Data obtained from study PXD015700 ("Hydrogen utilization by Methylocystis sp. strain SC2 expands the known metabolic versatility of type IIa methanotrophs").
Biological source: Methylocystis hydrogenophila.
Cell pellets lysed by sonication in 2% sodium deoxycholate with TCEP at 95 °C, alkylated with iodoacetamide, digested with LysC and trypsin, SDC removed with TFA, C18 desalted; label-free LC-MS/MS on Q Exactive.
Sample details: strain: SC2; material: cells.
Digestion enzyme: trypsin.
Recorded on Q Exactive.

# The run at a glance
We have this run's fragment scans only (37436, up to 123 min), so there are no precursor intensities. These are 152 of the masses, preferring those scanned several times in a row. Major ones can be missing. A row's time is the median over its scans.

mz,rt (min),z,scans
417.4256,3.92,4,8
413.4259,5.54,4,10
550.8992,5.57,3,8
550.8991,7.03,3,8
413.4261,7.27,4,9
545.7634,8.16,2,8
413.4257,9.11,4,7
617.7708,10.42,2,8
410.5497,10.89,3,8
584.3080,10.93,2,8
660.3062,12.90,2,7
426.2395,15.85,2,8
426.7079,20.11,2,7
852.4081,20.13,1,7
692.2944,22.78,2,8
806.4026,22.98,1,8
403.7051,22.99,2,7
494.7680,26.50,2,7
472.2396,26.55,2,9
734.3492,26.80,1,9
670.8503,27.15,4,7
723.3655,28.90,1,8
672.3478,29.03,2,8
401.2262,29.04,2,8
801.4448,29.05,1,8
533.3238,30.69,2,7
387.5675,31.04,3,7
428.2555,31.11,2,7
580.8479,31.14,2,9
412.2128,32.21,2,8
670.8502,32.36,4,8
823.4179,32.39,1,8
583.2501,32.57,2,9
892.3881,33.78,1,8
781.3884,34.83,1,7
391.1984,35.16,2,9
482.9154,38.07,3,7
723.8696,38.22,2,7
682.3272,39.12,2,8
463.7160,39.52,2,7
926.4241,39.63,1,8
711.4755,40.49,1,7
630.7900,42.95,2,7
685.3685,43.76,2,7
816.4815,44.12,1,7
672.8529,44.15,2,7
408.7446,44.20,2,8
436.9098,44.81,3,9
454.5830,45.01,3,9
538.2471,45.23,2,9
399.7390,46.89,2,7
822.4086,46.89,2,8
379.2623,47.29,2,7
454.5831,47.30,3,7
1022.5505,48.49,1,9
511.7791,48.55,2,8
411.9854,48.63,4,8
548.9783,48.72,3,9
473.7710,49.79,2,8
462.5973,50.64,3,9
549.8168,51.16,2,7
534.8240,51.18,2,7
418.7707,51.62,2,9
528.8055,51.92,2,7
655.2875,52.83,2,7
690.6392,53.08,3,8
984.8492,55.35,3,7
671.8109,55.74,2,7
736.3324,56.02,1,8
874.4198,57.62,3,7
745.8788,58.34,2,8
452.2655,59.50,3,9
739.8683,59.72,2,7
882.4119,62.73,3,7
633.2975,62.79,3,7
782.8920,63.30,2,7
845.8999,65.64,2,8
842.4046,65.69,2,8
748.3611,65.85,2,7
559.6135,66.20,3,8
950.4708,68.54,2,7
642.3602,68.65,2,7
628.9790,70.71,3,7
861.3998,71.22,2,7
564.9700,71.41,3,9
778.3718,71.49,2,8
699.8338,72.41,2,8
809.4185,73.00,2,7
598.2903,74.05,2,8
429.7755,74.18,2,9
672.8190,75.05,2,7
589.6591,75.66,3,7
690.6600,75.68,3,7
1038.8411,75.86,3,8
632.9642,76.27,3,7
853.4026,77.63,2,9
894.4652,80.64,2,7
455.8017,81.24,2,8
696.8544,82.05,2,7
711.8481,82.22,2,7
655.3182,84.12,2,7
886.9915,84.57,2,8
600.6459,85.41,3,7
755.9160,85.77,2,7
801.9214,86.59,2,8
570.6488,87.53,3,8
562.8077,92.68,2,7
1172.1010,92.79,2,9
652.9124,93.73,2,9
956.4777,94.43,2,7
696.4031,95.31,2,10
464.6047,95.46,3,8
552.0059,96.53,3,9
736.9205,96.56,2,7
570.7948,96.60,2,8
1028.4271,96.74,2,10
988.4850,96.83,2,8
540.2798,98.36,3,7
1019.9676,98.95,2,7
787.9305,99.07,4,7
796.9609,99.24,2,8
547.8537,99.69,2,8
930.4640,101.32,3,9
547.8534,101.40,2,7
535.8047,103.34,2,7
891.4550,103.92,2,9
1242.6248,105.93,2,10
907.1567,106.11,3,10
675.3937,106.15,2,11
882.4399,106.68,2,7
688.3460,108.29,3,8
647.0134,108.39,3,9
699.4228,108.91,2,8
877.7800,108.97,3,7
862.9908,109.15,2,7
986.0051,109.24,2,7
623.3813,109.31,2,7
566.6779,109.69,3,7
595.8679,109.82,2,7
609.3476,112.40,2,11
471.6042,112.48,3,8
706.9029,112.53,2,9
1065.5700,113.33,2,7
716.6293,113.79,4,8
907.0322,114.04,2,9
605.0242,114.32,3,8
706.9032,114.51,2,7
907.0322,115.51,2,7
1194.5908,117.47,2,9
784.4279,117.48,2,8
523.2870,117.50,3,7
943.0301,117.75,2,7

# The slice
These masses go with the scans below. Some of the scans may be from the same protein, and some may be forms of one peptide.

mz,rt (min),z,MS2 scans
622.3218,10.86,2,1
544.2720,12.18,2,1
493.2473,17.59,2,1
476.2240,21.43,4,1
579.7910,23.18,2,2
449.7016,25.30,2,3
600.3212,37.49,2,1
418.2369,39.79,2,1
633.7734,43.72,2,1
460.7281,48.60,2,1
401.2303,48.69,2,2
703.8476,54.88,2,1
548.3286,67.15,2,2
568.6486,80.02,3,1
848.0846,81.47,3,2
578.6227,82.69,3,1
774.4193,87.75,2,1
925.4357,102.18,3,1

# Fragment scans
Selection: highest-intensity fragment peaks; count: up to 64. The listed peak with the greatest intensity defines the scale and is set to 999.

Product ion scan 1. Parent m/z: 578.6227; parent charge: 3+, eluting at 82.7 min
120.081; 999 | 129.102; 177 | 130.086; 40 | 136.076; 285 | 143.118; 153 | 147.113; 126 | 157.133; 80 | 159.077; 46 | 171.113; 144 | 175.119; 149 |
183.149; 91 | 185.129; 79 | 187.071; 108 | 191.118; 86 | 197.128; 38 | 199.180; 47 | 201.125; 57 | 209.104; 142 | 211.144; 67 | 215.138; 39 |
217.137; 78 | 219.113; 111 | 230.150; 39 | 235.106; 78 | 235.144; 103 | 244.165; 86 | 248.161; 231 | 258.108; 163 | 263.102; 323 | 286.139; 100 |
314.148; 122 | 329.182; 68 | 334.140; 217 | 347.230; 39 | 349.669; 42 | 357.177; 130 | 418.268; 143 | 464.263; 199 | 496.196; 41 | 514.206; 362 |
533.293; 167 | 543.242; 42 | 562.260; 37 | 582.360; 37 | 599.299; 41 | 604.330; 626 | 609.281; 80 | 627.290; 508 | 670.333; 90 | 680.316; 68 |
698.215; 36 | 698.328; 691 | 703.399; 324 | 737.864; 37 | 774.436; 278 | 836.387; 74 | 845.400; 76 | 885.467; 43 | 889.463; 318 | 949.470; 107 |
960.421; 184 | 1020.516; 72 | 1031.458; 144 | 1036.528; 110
Peak labels: 147.113 = y1 +K, 248.161 = y2 +T, 347.230 = y3 +V, 418.268 = y4 +A, 533.293 = y5 +D, 604.330 = y6 +A, 703.399 = y7 +V, 774.436 = y8 +A, 889.463 = y9 +D, 1036.528 = y10 +F, 514.206 = b5, 627.290 = b6 +L, 314.148 = b6²⁺, 698.328 = b7 +A, 349.669 = b7²⁺, 845.400 = b8 +F, 960.421 = b9 +D, 1031.458 = b10 +A, 129.102 = y1-H2O, 130.086 = y1-NH3, 230.150 = y2-H2O, 201.125 = y4-NH3²⁺, 496.196 = b5-H2O, 609.281 = b6-H2O, 680.316 = b7-H2O, 599.299 = a6, 670.333 = a7, 143.118 = AV-CO internal, 157.133 = LA-CO internal, 159.077 = DA-CO internal, 171.113 = AV internal, 185.129 = LA internal, 187.071 = DA internal, 191.118 = AF-CO internal, 219.113 = AF internal, 235.106 = FD-CO internal, 258.108 = ADA internal, 263.102 = FD internal, 286.139 = DAV internal, 334.140 = AFD internal, 357.177 = DAVA internal, 120.081 = Imm-F
Interpretation: HGSTMLAFDAVADAVTK
Confidence: confident

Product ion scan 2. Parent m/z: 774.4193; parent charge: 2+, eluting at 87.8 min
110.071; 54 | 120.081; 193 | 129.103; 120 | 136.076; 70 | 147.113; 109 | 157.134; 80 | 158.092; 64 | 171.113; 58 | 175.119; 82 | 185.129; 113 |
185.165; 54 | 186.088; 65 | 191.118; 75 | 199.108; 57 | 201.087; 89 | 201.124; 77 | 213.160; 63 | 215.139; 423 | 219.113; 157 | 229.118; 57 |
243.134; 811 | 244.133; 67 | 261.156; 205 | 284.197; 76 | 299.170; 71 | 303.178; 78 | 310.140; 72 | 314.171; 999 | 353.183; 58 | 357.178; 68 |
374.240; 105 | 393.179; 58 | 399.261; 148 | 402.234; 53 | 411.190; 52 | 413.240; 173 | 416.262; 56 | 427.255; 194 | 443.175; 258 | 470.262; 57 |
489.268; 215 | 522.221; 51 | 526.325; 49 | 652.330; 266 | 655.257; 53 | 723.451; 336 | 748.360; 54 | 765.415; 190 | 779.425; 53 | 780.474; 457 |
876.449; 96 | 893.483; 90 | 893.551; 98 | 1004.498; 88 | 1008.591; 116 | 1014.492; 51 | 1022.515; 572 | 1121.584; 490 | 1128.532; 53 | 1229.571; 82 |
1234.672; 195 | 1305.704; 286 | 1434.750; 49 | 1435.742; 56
Peak labels: 147.113 = y1 +K, 261.156 = y2 +N, 374.240 = y3 +I, 489.268 = y4 +D, 652.330 = y5 +Y, 765.415 = y6 +L, 1022.515 = y8 +EQ, 1121.584 = y9 +V, 1234.672 = y10 +L, 1305.704 = y11 +A, 1434.750 = y12 +E, 243.134 = b2 +IE, 314.171 = b3 +A, 427.255 = b4 +L, 526.325 = b5 +V, 129.103 = y1-H2O, 244.133 = y2-NH3, 876.449 = y7-NH3, 1004.498 = y8-H2O, 215.139 = a2, 399.261 = a4, 157.134 = AL-CO internal, 185.129 = AL internal, 185.165 = LV-CO internal, 201.087 = EA internal, 201.124 = VE-CO internal, 213.160 = LV internal, 229.118 = VE internal, 284.197 = ALV internal, 357.178 = VEQ internal, 413.240 = EALV internal, 470.262 = LVEQ internal, 136.076 = Imm-Y, 1435.742 = y12 13C
Interpretation: IEALVEQLYDINK
Confidence: confident

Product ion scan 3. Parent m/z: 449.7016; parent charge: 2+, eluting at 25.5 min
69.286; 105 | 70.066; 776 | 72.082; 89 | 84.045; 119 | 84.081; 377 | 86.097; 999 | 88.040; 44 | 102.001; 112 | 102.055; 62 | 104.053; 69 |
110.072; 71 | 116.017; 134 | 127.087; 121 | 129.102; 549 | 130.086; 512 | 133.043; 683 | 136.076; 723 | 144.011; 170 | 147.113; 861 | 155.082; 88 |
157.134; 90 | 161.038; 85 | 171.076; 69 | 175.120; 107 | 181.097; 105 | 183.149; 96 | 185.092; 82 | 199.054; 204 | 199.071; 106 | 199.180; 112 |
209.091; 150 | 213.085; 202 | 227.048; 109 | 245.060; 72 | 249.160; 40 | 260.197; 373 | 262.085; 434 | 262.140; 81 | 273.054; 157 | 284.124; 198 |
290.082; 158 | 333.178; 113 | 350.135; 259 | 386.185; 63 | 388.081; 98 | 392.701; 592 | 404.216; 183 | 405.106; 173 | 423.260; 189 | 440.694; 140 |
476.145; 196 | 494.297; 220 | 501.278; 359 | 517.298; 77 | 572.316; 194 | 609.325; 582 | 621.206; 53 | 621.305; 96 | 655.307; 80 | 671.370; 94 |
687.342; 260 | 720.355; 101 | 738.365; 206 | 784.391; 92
Peak labels: 147.113 = y1 +K, 260.197 = y2 +L, 423.260 = y3 +Y, 494.297 = y4 +A, 609.325 = y5 +D, 738.365 = y6 +E, 290.082 = b2 +C(cam)E, 405.106 = b3 +D, 476.145 = b4 +A, 129.102 = y1-H2O, 130.086 = y1-NH3, 720.355 = y6-H2O, 133.043 = a1, 262.085 = a2, 440.694 = parent-H2O²⁺, 350.135 = DAY internal, 84.045 = Imm-E-H2O, 84.081 = Imm-K-NH3, 86.097 = Imm-L/I, 88.040 = Imm-D, 102.055 = Imm-E, 136.076 = Imm-Y
Interpretation: C(cam)EDAYLK
Confidence: confident

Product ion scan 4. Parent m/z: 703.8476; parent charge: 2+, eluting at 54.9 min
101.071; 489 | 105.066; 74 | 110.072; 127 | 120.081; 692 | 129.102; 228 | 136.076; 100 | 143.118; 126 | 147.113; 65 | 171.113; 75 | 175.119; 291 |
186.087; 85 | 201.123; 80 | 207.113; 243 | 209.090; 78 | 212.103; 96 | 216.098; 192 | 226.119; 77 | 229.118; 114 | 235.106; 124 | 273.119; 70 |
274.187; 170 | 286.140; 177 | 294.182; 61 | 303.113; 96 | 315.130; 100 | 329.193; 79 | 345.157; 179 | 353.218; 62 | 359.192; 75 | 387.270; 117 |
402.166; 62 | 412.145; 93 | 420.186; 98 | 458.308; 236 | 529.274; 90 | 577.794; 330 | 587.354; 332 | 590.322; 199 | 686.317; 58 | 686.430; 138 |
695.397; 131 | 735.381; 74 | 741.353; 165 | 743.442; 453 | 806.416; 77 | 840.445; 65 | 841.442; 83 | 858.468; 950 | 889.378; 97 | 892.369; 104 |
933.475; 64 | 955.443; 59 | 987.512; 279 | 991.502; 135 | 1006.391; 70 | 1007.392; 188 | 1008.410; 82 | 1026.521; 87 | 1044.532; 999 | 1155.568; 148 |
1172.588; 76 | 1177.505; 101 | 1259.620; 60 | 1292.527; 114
Peak labels: 175.119 = y1 +R, 735.381 = y7, 806.416 = y8 +A, 991.502 = y10 +GQ, 303.113 = b3 +AC(cam)A, 359.192 = y7-H2O²⁺, 101.071 = Imm-Q
Interpretation: AC(cam)ALGQASASIMAR
Confidence: leaning

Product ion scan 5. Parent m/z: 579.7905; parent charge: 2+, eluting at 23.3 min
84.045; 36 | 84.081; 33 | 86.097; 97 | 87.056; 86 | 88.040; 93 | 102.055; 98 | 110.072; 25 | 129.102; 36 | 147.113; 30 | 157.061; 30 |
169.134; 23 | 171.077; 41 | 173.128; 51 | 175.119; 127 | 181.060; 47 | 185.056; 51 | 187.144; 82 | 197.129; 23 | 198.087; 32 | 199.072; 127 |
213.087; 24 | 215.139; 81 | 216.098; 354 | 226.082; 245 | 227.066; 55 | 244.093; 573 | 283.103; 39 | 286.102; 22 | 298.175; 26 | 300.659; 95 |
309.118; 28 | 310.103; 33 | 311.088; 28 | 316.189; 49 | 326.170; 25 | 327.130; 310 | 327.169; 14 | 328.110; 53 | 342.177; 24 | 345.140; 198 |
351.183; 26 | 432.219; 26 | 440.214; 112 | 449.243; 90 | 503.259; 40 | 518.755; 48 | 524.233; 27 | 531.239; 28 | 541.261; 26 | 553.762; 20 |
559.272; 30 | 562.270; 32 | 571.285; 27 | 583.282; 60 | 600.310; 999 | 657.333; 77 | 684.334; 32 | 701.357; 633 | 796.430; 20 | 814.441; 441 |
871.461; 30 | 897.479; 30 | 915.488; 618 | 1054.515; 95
Peak labels: 175.119 = y1 +R, 432.219 = y3 +QE, 503.259 = y4 +A, 600.310 = y5 +P, 300.659 = y5²⁺, 701.357 = y6 +T, 351.183 = y6²⁺, 814.441 = y7 +L, 915.488 = y8 +T, 244.093 = b2 +NE, 345.140 = b3 +T, 559.272 = b5 +LT, 583.282 = y5-NH3, 684.334 = y6-NH3, 342.177 = y6-H2O²⁺, 796.430 = y7-H2O, 897.479 = y8-H2O, 449.243 = y8-H2O²⁺, 226.082 = b2-H2O, 227.066 = b2-NH3, 327.130 = b3-H2O, 328.110 = b3-NH3, 440.214 = b4-H2O, 541.261 = b5-H2O, 87.056 = a1, 216.098 = a2, 187.144 = TL-CO internal, 197.129 = TL-H2O internal, 215.139 = TL internal, 298.175 = TLT-H2O internal, 316.189 = TLT internal, 84.045 = Imm-E-H2O, 86.097 = Imm-L/I, 102.055 = Imm-E
Interpretation: NETLTPAQER
Confidence: confident

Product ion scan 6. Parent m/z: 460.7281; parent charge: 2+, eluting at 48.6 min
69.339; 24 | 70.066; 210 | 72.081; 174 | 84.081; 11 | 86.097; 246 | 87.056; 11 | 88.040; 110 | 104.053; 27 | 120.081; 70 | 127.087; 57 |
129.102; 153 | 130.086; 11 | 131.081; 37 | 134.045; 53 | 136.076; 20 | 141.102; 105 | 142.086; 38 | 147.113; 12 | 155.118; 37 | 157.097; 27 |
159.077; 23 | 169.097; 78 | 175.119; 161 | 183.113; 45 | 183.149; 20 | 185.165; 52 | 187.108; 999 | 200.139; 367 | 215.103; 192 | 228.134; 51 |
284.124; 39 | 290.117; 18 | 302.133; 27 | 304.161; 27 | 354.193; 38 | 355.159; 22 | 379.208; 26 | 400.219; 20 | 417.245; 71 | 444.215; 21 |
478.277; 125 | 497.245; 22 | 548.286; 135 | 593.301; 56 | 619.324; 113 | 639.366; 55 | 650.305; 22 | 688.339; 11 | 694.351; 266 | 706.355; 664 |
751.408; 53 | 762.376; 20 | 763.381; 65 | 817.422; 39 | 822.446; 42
Peak labels: 175.119 = y1 +R, 304.161 = y2 +E, 417.245 = y3 +I, 548.286 = y4 +M, 619.324 = y5 +A, 706.355 = y6 +S, 215.103 = b2 +DV, 302.133 = b3 +S, 400.219 = y3-NH3, 688.339 = y6-H2O, 284.124 = b3-H2O, 355.159 = b4-H2O, 88.040 = a1, 187.108 = a2, 131.081 = SA-CO internal, 159.077 = SA internal, 290.117 = SAM internal, 72.081 = Imm-V, 86.097 = Imm-L/I, 104.053 = Imm-M
Interpretation: DVSAMIER
Confidence: confident

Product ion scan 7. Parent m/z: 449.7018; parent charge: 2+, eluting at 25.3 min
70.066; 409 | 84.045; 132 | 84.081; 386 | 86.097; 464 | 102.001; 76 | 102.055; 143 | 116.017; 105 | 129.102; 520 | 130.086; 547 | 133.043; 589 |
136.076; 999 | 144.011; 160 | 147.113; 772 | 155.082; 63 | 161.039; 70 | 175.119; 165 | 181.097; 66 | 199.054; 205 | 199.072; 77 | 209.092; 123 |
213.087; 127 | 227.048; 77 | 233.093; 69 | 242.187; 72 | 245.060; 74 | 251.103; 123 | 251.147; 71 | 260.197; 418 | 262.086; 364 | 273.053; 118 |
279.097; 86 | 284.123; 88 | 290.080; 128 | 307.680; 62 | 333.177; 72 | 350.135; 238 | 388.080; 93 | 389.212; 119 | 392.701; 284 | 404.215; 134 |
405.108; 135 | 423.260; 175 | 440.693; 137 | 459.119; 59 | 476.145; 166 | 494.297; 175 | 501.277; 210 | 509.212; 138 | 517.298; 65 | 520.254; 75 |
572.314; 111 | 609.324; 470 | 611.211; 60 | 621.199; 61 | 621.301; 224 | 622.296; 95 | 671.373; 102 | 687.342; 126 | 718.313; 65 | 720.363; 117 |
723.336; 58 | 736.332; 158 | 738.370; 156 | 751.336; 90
Same precursor as scan 3 and at about the same time. Shared peaks include that scan's b3, b4, y1, y2, y3, y4, y5 and y6.
Peak labels: 147.113 = y1 +K, 260.197 = y2 +L, 423.260 = y3 +Y, 494.297 = y4 +A, 609.324 = y5 +D, 738.370 = y6 +E, 290.080 = b2 +C(cam)E, 405.108 = b3 +D, 476.145 = b4 +A, 129.102 = y1-H2O, 130.086 = y1-NH3, 242.187 = y2-H2O, 720.363 = y6-H2O, 621.199 = b5-H2O, 133.043 = a1, 262.086 = a2, 440.693 = parent-H2O²⁺, 350.135 = DAY internal, 84.045 = Imm-E-H2O, 84.081 = Imm-K-NH3, 86.097 = Imm-L/I, 102.055 = Imm-E, 136.076 = Imm-Y
Interpretation: C(cam)EDAYLK
Confidence: confident

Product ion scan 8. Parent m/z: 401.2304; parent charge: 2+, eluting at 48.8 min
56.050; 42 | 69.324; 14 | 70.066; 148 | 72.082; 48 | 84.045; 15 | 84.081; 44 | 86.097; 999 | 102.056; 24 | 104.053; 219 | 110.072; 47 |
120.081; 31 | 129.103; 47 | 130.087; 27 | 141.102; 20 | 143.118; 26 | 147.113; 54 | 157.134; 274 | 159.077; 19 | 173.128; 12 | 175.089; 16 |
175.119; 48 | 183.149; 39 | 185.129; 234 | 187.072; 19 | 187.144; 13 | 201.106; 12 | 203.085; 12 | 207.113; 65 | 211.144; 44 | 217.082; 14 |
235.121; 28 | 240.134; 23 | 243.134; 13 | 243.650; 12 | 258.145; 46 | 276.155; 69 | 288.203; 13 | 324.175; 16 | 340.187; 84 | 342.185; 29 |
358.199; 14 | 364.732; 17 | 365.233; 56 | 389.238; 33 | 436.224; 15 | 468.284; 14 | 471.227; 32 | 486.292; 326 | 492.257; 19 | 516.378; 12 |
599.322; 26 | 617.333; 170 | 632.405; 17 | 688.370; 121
Peak labels: 147.113 = y1 +K, 276.155 = y2 +E, 389.238 = y3 +L, 486.292 = y4 +P, 243.650 = y4²⁺, 617.333 = y5 +M, 688.370 = y6 +A, 185.129 = b2 +LA, 129.103 = y1-H2O, 130.087 = y1-NH3, 258.145 = y2-H2O, 468.284 = y4-H2O, 599.322 = y5-H2O, 157.134 = a2, 175.089 = AM-CO internal, 183.149 = PL-CO internal, 203.085 = AM internal, 211.144 = PL internal, 243.134 = LE internal, 340.187 = PLE internal, 342.185 = MPL internal, 471.227 = MPLE internal, 70.066 = Imm-P, 84.045 = Imm-E-H2O, 84.081 = Imm-K-NH3, 86.097 = Imm-L/I, 102.056 = Imm-E, 104.053 = Imm-M
Interpretation: LAMPLEK
Confidence: confident

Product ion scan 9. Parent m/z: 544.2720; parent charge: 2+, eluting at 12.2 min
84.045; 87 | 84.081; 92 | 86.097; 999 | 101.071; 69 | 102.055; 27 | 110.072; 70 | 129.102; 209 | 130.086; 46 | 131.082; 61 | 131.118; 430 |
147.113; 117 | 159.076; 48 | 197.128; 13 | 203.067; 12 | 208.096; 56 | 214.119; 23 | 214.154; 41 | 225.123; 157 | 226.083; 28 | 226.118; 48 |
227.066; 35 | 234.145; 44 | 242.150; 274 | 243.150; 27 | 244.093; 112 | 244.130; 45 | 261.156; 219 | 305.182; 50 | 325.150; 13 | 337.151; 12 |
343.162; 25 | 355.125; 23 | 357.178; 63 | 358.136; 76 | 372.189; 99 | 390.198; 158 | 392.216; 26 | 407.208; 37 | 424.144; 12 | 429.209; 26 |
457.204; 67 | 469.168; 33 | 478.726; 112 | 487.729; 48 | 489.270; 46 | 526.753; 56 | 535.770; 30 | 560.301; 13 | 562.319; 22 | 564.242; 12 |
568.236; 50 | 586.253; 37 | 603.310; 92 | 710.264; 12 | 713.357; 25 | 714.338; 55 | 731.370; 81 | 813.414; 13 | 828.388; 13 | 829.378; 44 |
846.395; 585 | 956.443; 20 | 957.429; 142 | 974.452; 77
Peak labels: 147.113 = y1 +K, 261.156 = y2 +N, 390.198 = y3 +E, 489.270 = y4 +V, 603.310 = y5 +N, 731.370 = y6 +Q, 846.395 = y7 +D, 974.452 = y8 +Q, 487.729 = y8²⁺, 242.150 = b2 +LQ, 357.178 = b3 +D, 129.102 = y1-H2O, 130.086 = y1-NH3, 244.130 = y2-NH3, 372.189 = y3-H2O, 713.357 = y6-H2O, 714.338 = y6-NH3, 828.388 = y7-H2O, 956.443 = y8-H2O, 957.429 = y8-NH3, 478.726 = y8-H2O²⁺, 225.123 = b2-NH3, 214.154 = a2, 214.119 = NV internal, 244.093 = QD internal, 325.150 = NVE-H2O internal, 343.162 = NVE internal, 358.136 = DQN internal, 457.204 = DQNV internal, 84.045 = Imm-E-H2O, 84.081 = Imm-K-NH3, 86.097 = Imm-L/I, 101.071 = Imm-Q, 102.055 = Imm-E
Interpretation: LQDQNVENK
Confidence: confident

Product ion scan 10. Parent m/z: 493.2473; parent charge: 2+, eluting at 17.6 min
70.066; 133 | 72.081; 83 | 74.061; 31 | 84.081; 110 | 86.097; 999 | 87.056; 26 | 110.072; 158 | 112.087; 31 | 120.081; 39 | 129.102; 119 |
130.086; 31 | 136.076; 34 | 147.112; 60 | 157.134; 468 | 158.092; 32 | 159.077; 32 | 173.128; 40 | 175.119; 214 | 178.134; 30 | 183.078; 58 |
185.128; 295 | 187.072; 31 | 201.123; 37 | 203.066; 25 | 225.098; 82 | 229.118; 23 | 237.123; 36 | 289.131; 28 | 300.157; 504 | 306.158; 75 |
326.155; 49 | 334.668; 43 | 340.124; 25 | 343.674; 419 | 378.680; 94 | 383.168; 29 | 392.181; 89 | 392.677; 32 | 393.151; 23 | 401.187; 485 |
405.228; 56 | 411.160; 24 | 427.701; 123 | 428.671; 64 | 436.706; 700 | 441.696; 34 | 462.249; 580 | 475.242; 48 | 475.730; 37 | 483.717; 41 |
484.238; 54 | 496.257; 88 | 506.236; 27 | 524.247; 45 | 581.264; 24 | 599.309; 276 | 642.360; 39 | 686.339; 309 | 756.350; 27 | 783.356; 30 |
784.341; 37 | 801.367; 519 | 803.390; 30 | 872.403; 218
Peak labels: 175.119 = y1 +R, 306.158 = y2 +M, 405.228 = y3 +V, 462.249 = y4 +G, 599.309 = y5 +H, 686.339 = y6 +S, 343.674 = y6²⁺, 801.367 = y7 +D, 401.187 = y7²⁺, 872.403 = y8 +A, 436.706 = y8²⁺, 185.128 = b2 +LA, 300.157 = b3 +D, 524.247 = b5 +SH, 581.264 = b6 +G, 158.092 = y1-NH3, 289.131 = y2-NH3, 334.668 = y6-H2O²⁺, 783.356 = y7-H2O, 784.341 = y7-NH3, 392.181 = y7-H2O²⁺, 392.677 = y7-NH3²⁺, 427.701 = y8-H2O²⁺, 506.236 = b5-H2O, 157.134 = a2, 484.238 = parent-H2O²⁺, 159.077 = AD-CO internal, 187.072 = AD internal, 203.066 = DS internal, 225.098 = SH internal, 340.124 = DSH internal, 411.160 = ADSH internal, 72.081 = Imm-V, 86.097 = Imm-L/I, 110.072 = Imm-H, 112.087 = Imm-R-NH3
Interpretation: LADSHGVMR
Confidence: confident

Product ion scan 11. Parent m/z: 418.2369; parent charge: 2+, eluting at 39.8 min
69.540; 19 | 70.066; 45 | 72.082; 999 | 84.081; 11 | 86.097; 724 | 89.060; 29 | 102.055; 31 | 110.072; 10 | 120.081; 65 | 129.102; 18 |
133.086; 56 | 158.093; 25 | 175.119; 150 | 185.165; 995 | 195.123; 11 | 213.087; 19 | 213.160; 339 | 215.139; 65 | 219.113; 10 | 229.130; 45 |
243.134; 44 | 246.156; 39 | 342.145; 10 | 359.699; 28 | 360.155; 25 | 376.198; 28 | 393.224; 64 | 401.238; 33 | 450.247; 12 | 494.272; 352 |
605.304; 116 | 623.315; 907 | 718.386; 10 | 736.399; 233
Peak labels: 175.119 = y1 +R, 246.156 = y2 +A, 393.224 = y3 +F, 494.272 = y4 +T, 623.315 = y5 +E, 736.399 = y6 +L, 213.160 = b2 +VL, 158.093 = y1-NH3, 229.130 = y2-NH3, 376.198 = y3-NH3, 605.304 = y5-H2O, 718.386 = y6-H2O, 359.699 = y6-H2O²⁺, 185.165 = a2, 215.139 = LE-CO internal, 219.113 = FA internal, 243.134 = LE internal, 72.082 = Imm-V, 86.097 = Imm-L/I, 102.055 = Imm-E, 120.081 = Imm-F
Interpretation: VLETFAR
Confidence: confident

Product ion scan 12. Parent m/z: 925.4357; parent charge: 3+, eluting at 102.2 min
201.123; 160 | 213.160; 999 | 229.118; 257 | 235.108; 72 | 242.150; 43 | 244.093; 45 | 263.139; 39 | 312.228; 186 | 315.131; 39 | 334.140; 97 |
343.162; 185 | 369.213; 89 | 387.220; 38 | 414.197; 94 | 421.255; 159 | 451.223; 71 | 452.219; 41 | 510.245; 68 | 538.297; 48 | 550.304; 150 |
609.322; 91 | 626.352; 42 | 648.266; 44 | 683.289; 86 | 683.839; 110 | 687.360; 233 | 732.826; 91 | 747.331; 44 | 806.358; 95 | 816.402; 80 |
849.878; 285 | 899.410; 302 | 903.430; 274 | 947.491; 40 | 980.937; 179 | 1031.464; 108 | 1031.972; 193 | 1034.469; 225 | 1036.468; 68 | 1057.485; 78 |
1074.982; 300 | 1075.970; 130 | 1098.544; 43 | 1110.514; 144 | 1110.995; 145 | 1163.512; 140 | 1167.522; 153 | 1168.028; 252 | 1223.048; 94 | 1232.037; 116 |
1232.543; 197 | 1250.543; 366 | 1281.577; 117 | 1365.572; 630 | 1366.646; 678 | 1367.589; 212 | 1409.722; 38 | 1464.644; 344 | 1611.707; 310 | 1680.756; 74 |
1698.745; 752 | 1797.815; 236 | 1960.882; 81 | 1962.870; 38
Peak labels: 421.255 = y3 +FVR, 550.304 = y4 +E, 687.360 = y5 +H, 816.402 = y6 +E, 903.430 = y7 +S, 452.219 = y7²⁺, 1034.469 = y8 +M, 1163.512 = y9 +E, 1250.543 = y10 +S, 1365.572 = y11 +D, 683.289 = y11²⁺, 1464.644 = y12 +V, 732.826 = y12²⁺, 1611.707 = y13 +F, 806.358 = y13²⁺, 1698.745 = y14 +S, 849.878 = y14²⁺, 1797.815 = y15 +V, 899.410 = y15²⁺, 1960.882 = y16 +Y, 980.937 = y16²⁺, 1031.464 = y17²⁺ +T, 1074.982 = y18²⁺ +S, 1110.514 = y19²⁺ +A, 1167.522 = y20²⁺ +N, 1232.037 = y21²⁺ +E, 1281.577 = y22²⁺ +V, 213.160 = b2 +LV, 312.228 = b3 +V, 626.352 = b6 +ENA, 1409.722 = b13, 1232.543 = y10-H2O, 1680.756 = y14-H2O, 1223.048 = y21-H2O²⁺, 609.322 = b6-NH3, 201.123 = VE-CO internal, 229.118 = VE internal, 235.108 = SF internal, 244.093 = EN internal, 263.139 = YV internal, 315.131 = ENA internal, 343.162 = VEN internal, 414.197 = VENA internal, 1031.972 = y17²⁺ 13C, 1168.028 = y20²⁺ 13C
Interpretation: LVVENASTYVSFVDSEMSEHEFVR
Confidence: confident

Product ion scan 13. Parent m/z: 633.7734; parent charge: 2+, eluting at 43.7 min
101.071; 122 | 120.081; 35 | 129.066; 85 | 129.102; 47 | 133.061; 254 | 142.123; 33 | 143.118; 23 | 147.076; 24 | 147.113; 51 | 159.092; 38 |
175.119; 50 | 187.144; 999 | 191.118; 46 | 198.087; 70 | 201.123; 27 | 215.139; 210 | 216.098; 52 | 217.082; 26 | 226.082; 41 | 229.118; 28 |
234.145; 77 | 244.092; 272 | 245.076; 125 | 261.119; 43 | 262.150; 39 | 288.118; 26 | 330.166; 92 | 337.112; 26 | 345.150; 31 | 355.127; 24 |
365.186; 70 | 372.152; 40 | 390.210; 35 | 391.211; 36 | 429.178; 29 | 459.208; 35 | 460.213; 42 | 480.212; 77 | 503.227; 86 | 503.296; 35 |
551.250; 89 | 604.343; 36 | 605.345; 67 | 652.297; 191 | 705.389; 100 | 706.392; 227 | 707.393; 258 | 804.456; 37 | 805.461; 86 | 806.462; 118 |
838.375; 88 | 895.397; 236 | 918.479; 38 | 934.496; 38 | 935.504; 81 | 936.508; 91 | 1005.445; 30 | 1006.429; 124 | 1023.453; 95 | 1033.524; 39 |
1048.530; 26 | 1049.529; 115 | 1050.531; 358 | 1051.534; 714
Peak labels: 147.113 = y1 +K, 234.145 = y2 +S, 365.186 = y3 +M, 480.212 = y4 +D, 551.250 = y5 +A, 652.297 = y6 +T, 838.375 = y7 +W, 895.397 = y8 +G, 1023.453 = y9 +Q, 244.092 = b2 +DQ, 372.152 = b3 +Q, 429.178 = b4 +G, 129.102 = y1-H2O, 1005.445 = y9-H2O, 1006.429 = y9-NH3, 503.227 = y9-H2O²⁺, 226.082 = b2-H2O, 355.127 = b3-NH3, 216.098 = a2, 288.118 = TAD internal, 101.071 = Imm-Q, 159.092 = Imm-W
Interpretation: DQQGWTADMSK
Confidence: confident

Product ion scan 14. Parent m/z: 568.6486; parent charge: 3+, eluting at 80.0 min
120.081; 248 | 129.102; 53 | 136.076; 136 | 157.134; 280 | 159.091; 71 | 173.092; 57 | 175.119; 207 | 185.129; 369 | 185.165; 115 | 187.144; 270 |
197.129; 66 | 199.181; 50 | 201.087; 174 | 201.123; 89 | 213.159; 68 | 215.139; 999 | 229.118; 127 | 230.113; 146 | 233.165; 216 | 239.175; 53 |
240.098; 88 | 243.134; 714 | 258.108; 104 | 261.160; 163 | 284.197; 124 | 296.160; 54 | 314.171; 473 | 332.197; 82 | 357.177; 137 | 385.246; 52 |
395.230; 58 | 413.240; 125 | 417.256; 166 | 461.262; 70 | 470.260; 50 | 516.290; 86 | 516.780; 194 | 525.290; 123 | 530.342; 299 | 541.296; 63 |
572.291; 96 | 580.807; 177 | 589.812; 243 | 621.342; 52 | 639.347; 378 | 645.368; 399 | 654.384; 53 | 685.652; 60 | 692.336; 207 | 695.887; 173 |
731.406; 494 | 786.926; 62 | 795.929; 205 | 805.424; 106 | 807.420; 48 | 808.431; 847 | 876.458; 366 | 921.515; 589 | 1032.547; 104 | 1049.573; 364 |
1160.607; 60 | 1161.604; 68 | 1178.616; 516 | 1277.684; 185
Compared with scan 2, the neutral mass is about 156.10 Da heavier. Shared peaks include scan 2's b2 and b3. Moved by the same mass: scan 2's y2 to 417.256 (y3 here), y3 to 530.342 (y4 here), y4 to 645.368 (y5 here), y5 to 808.431 (y6 here), y6 to 921.515 (y7 here).
Peak labels: 175.119 = y1 +R, 417.256 = y3 +NK, 530.342 = y4 +I, 645.368 = y5 +D, 808.431 = y6 +Y, 921.515 = y7 +L, 461.262 = y7²⁺, 1049.573 = y8 +Q, 525.290 = y8²⁺, 1178.616 = y9 +E, 589.812 = y9²⁺, 1277.684 = y10 +V, 639.347 = y10²⁺, 695.887 = y11²⁺ +L, 731.406 = y12²⁺ +A, 795.929 = y13²⁺ +E, 243.134 = b2 +IE, 314.171 = b3 +A, 1032.547 = y8-NH3, 516.290 = y8-H2O²⁺, 516.780 = y8-NH3²⁺, 1160.607 = y9-H2O, 580.807 = y9-H2O²⁺, 786.926 = y13-H2O²⁺, 296.160 = b3-H2O, 215.139 = a2, 157.134 = AL-CO internal, 173.092 = EA-CO internal, 185.129 = AL internal, 185.165 = LV-CO internal, 201.087 = EA internal, 201.123 = VE-CO internal, 213.159 = LV internal, 229.118 = VE internal, 230.113 = EQ-CO internal, 240.098 = EQ-H2O internal, 258.108 = EQ internal, 284.197 = ALV internal, 357.177 = VEQ internal, 413.240 = EALV internal, 470.260 = LVEQ internal, 136.076 = Imm-Y, 1161.604 = y9-H2O 13C
Interpretation: IEALVEQLYDINKR
Confidence: confident

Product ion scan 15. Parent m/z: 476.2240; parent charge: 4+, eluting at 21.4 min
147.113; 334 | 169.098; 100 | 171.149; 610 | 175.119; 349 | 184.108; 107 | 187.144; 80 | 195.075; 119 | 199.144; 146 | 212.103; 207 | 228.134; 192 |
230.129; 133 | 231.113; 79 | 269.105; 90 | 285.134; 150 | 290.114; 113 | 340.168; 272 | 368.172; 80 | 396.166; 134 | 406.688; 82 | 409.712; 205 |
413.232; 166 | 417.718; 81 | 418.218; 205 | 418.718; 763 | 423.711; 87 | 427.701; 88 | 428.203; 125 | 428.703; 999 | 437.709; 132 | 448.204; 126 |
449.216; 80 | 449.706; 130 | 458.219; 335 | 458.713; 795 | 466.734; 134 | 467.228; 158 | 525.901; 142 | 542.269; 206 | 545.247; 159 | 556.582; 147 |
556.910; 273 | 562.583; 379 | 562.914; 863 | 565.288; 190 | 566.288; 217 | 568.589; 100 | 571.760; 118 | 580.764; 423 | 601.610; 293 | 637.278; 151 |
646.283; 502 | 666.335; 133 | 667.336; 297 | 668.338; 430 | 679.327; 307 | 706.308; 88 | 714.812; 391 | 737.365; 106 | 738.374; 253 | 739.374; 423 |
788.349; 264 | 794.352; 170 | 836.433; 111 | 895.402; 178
Peak labels: 175.119 = y1 +R, 542.269 = y4 +ETH, 679.327 = y5 +H, 340.168 = y5²⁺, 794.352 = y6 +D, 895.402 = y7 +T, 448.204 = y7²⁺, 545.247 = y9²⁺ +GH, 580.764 = y10²⁺ +A, 646.283 = y11²⁺ +M, 714.812 = y12²⁺ +H, 788.349 = y13²⁺ +F, 525.901 = y13³⁺, 568.589 = y14³⁺ +Q, 601.610 = y15³⁺ +V, 199.144 = b2 +VV, 571.760 = y10-H2O²⁺, 637.278 = y11-H2O²⁺, 706.308 = y12-NH3²⁺, 171.149 = a2
Interpretation: VVQFHMAGHTDHETHR
Confidence: confident

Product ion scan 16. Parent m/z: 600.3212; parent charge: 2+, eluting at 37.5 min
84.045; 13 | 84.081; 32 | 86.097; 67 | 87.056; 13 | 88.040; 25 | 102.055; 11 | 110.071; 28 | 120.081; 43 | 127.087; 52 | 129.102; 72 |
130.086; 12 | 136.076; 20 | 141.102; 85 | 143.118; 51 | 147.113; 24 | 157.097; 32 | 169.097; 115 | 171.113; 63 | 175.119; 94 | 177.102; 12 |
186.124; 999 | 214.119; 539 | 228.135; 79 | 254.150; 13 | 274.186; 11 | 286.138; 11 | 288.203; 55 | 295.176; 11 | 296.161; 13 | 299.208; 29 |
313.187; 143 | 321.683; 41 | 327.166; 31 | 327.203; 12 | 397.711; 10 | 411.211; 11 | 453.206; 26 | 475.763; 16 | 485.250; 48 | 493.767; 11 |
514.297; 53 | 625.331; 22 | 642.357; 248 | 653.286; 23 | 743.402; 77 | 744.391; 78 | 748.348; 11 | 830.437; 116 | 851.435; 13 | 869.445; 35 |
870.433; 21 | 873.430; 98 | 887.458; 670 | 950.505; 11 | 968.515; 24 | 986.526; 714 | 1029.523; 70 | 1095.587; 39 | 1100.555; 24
Peak labels: 175.119 = y1 +R, 288.203 = y2 +L, 642.357 = y5 +PQE, 321.683 = y5²⁺, 743.402 = y6 +T, 830.437 = y7 +S, 887.458 = y8 +G, 986.526 = y9 +V, 493.767 = y9²⁺, 214.119 = b2 +NV, 313.187 = b3 +V, 625.331 = y5-NH3, 869.445 = y8-H2O, 870.433 = y8-NH3, 968.515 = y9-H2O, 485.250 = y9-NH3²⁺, 295.176 = b3-H2O, 296.161 = b3-NH3, 87.056 = a1, 186.124 = a2, 129.102 = VG-CO internal, 157.097 = VG internal, 286.138 = STP internal, 327.166 = TPQ internal, 84.045 = Imm-E-H2O, 86.097 = Imm-L/I, 102.055 = Imm-E
Interpretation: NVVGSTPQELR
Confidence: confident

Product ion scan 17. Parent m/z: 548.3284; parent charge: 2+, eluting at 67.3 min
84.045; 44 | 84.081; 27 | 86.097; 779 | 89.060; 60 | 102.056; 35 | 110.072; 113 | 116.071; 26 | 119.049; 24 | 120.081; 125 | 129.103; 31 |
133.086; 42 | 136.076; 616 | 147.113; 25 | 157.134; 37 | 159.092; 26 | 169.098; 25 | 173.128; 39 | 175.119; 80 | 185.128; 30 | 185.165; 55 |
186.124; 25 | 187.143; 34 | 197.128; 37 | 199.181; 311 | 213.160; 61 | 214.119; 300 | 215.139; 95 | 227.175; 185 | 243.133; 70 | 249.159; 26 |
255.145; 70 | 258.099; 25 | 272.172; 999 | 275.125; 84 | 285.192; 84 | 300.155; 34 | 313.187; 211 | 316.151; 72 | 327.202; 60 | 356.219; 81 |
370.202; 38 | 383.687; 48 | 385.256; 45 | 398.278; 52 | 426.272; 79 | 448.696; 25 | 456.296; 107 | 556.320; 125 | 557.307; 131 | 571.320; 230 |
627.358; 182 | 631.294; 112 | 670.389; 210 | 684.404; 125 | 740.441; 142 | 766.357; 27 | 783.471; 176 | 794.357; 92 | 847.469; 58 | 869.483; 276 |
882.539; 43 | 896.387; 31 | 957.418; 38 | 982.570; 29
Peak labels: 175.119 = y1 +R, 272.172 = y2 +P, 385.256 = y3 +I, 556.320 = y5 +GN, 627.358 = y6 +A, 740.441 = y7 +L, 869.483 = y8 +E, 982.570 = y9 +L, 227.175 = b2 +IL, 356.219 = b3 +E, 255.145 = y2-NH3, 199.181 = a2, 157.134 = LA-CO internal, 185.128 = LA internal, 215.139 = LE-CO internal, 243.133 = LE internal, 84.045 = Imm-E-H2O, 86.097 = Imm-L/I, 102.056 = Imm-E
Interpretation: ILELAGNIPR
Confidence: confident

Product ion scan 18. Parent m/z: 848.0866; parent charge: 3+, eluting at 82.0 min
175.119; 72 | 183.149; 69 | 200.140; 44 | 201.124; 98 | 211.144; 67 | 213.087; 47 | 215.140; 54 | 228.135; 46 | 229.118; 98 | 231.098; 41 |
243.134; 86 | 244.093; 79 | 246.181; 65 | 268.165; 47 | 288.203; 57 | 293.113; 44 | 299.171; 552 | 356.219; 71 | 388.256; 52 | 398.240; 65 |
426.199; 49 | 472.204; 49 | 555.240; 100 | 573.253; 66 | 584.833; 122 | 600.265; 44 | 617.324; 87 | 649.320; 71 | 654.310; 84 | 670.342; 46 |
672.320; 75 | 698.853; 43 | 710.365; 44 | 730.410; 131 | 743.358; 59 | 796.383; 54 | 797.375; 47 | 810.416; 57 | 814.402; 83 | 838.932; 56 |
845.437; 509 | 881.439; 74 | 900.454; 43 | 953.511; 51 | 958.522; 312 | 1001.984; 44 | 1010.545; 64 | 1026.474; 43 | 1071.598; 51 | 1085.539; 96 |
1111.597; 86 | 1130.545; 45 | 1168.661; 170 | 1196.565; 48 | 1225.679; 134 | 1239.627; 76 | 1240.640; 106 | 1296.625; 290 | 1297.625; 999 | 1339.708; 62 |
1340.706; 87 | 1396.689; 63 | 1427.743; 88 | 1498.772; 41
Peak labels: 246.181 = y2 +VK, 388.256 = y4 +AA, 617.324 = y6 +ND, 730.410 = y7 +L, 845.437 = y8 +D, 958.522 = y9 +L, 1071.598 = y10 +L, 1168.661 = y11 +P, 584.833 = y11²⁺, 1225.679 = y12 +G, 1340.706 = y13 +D, 1427.743 = y14 +S, 1498.772 = y15 +A, 900.454 = y18²⁺ +ATE, 229.118 = b2 +VE, 472.204 = b4 +NE, 573.253 = b5 +T, 672.320 = b6 +V, 743.358 = b7 +A, 814.402 = b8 +A, 555.240 = b5-H2O, 654.310 = b6-H2O, 796.383 = b8-H2O, 797.375 = b8-NH3, 1026.474 = b10-H2O, 201.124 = a2, 183.149 = PL-CO internal, 200.140 = LN-CO internal, 211.144 = PL internal, 213.087 = ET-H2O internal, 228.135 = LN internal, 231.098 = ET internal, 244.093 = EN internal, 268.165 = GPL internal
Interpretation: VENETVAATEASDGPLLDLNDAAVK
Confidence: confident

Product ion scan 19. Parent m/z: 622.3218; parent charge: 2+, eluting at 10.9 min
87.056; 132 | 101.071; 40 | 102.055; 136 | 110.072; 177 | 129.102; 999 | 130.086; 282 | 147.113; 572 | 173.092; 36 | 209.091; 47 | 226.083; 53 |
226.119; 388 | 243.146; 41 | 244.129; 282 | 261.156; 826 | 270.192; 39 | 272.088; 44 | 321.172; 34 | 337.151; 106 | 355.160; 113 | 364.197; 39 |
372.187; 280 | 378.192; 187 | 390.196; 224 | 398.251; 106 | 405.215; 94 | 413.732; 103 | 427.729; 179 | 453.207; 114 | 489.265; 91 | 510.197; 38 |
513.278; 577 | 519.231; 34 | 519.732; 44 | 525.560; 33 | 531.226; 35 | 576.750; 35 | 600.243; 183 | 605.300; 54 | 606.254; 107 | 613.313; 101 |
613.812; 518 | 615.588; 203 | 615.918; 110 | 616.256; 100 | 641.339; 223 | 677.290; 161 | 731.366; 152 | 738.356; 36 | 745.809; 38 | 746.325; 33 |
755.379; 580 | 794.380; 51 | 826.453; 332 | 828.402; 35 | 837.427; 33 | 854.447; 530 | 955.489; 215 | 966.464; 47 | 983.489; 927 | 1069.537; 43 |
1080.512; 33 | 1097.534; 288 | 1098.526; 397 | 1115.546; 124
Compared with scan 9, this peptide measures about 156.10 Da heavier. Shared peaks include that scan's y1, y2, y3, y4 and y6. Shifted by that mass: that scan's b2 to 398.251 (b3 here), b3 to 513.278 (b4 here).
Peak labels: 147.113 = y1 +K, 261.156 = y2 +N, 390.196 = y3 +E, 489.265 = y4 +V, 731.366 = y6 +QN, 270.192 = b2 +RL, 398.251 = b3 +Q, 513.278 = b4 +D, 641.339 = b5 +Q, 321.172 = b5²⁺, 755.379 = b6 +N, 378.192 = b6²⁺, 854.447 = b7 +V, 427.729 = b7²⁺, 983.489 = b8 +E, 1097.534 = b9 +N, 129.102 = y1-H2O, 130.086 = y1-NH3, 243.146 = y2-H2O, 244.129 = y2-NH3, 372.187 = y3-H2O, 738.356 = b6-NH3, 837.427 = b7-NH3, 966.464 = b8-NH3, 1080.512 = b9-NH3, 826.453 = a7, 955.489 = a8, 1069.537 = a9, 613.313 = parent-H2O²⁺, 613.812 = parent-NH3²⁺, 87.056 = Imm-N, 101.071 = Imm-Q, 102.055 = Imm-E
Interpretation: RLQDQNVENK
Confidence: confident

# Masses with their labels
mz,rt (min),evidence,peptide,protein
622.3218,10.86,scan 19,RLQDQNVENK,rpoD
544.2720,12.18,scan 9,LQDQNVENK,rpoD
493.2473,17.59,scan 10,LADSHGVMR,rpoD
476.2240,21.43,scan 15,VVQFHMAGHTDHETHR,UPF0276 protein EHO51_09560 (A0A3G8M835)
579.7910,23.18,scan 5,NETLTPAQER,rpoD
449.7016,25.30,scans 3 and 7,C(cam)EDAYLK,Uncharacterized protein (A0ABX6EHM9)
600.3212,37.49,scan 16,NVVGSTPQELR,Iron-sulfur cluster assembly scaffold protein (A0A3G8M2C9)
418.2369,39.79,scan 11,VLETFAR,rpoD
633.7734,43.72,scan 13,DQQGWTADMSK,Uncharacterized protein (A0ABX6EHM9)
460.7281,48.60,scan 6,DVSAMIER,UPF0276 protein EHO51_09560 (A0A3G8M835)
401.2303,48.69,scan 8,LAMPLEK,rpoD
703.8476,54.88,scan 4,AC(cam)ALGQASASIMAR (uncertain),"Iron-sulfur cluster assembly scaffold protein (A0A3G8M2C9), if the peptide is right"
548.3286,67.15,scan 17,ILELAGNIPR,Iron-sulfur cluster assembly scaffold protein (A0A3G8M2C9)
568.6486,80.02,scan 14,IEALVEQLYDINKR,rpoD
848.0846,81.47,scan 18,VENETVAATEASDGPLLDLNDAAVK,rpoD
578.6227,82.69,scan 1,HGSTMLAFDAVADAVTK,Iron-sulfur cluster assembly scaffold protein (A0A3G8M2C9)
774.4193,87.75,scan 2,IEALVEQLYDINK,rpoD
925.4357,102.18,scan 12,LVVENASTYVSFVDSEMSEHEFVR,UPF0276 protein EHO51_09560 (A0A3G8M835)

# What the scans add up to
- Scans 1, 16 and 17: 3 peptides of Iron-sulfur cluster assembly scaffold protein (EHO51_04890, A0A3G8M2C9, Methylocystis rosea). These scans cover residues 10-19, 75-85 and 122-138 of its 141 residues. Scan 4 may belong here too.
- Scans 2, 5, 8, 9, 10, 11, 14, 18 and 19: 9 peptides of RNA polymerase sigma factor RpoD (rpoD, A0ABX6EFQ5, Methylocystis rosea). These scans cover residues 9-33, 264-270, 280-289, 292-301, 324-337, 348-356 and 545-551 of its 671 residues.
- Scans 3, 7 and 13: 2 peptides of Uncharacterized protein (F7D13_09185, A0ABX6EHM9, Methylocystis rosea). These scans cover residues 55-72 of its 93 residues.
- Scans 6, 12 and 15: 3 peptides of UPF0276 protein EHO51_09560 (EHO51_09560, A0A3G8M835, Methylocystis rosea). These scans cover residues 138-161, 201-216 and 241-248 of its 281 residues.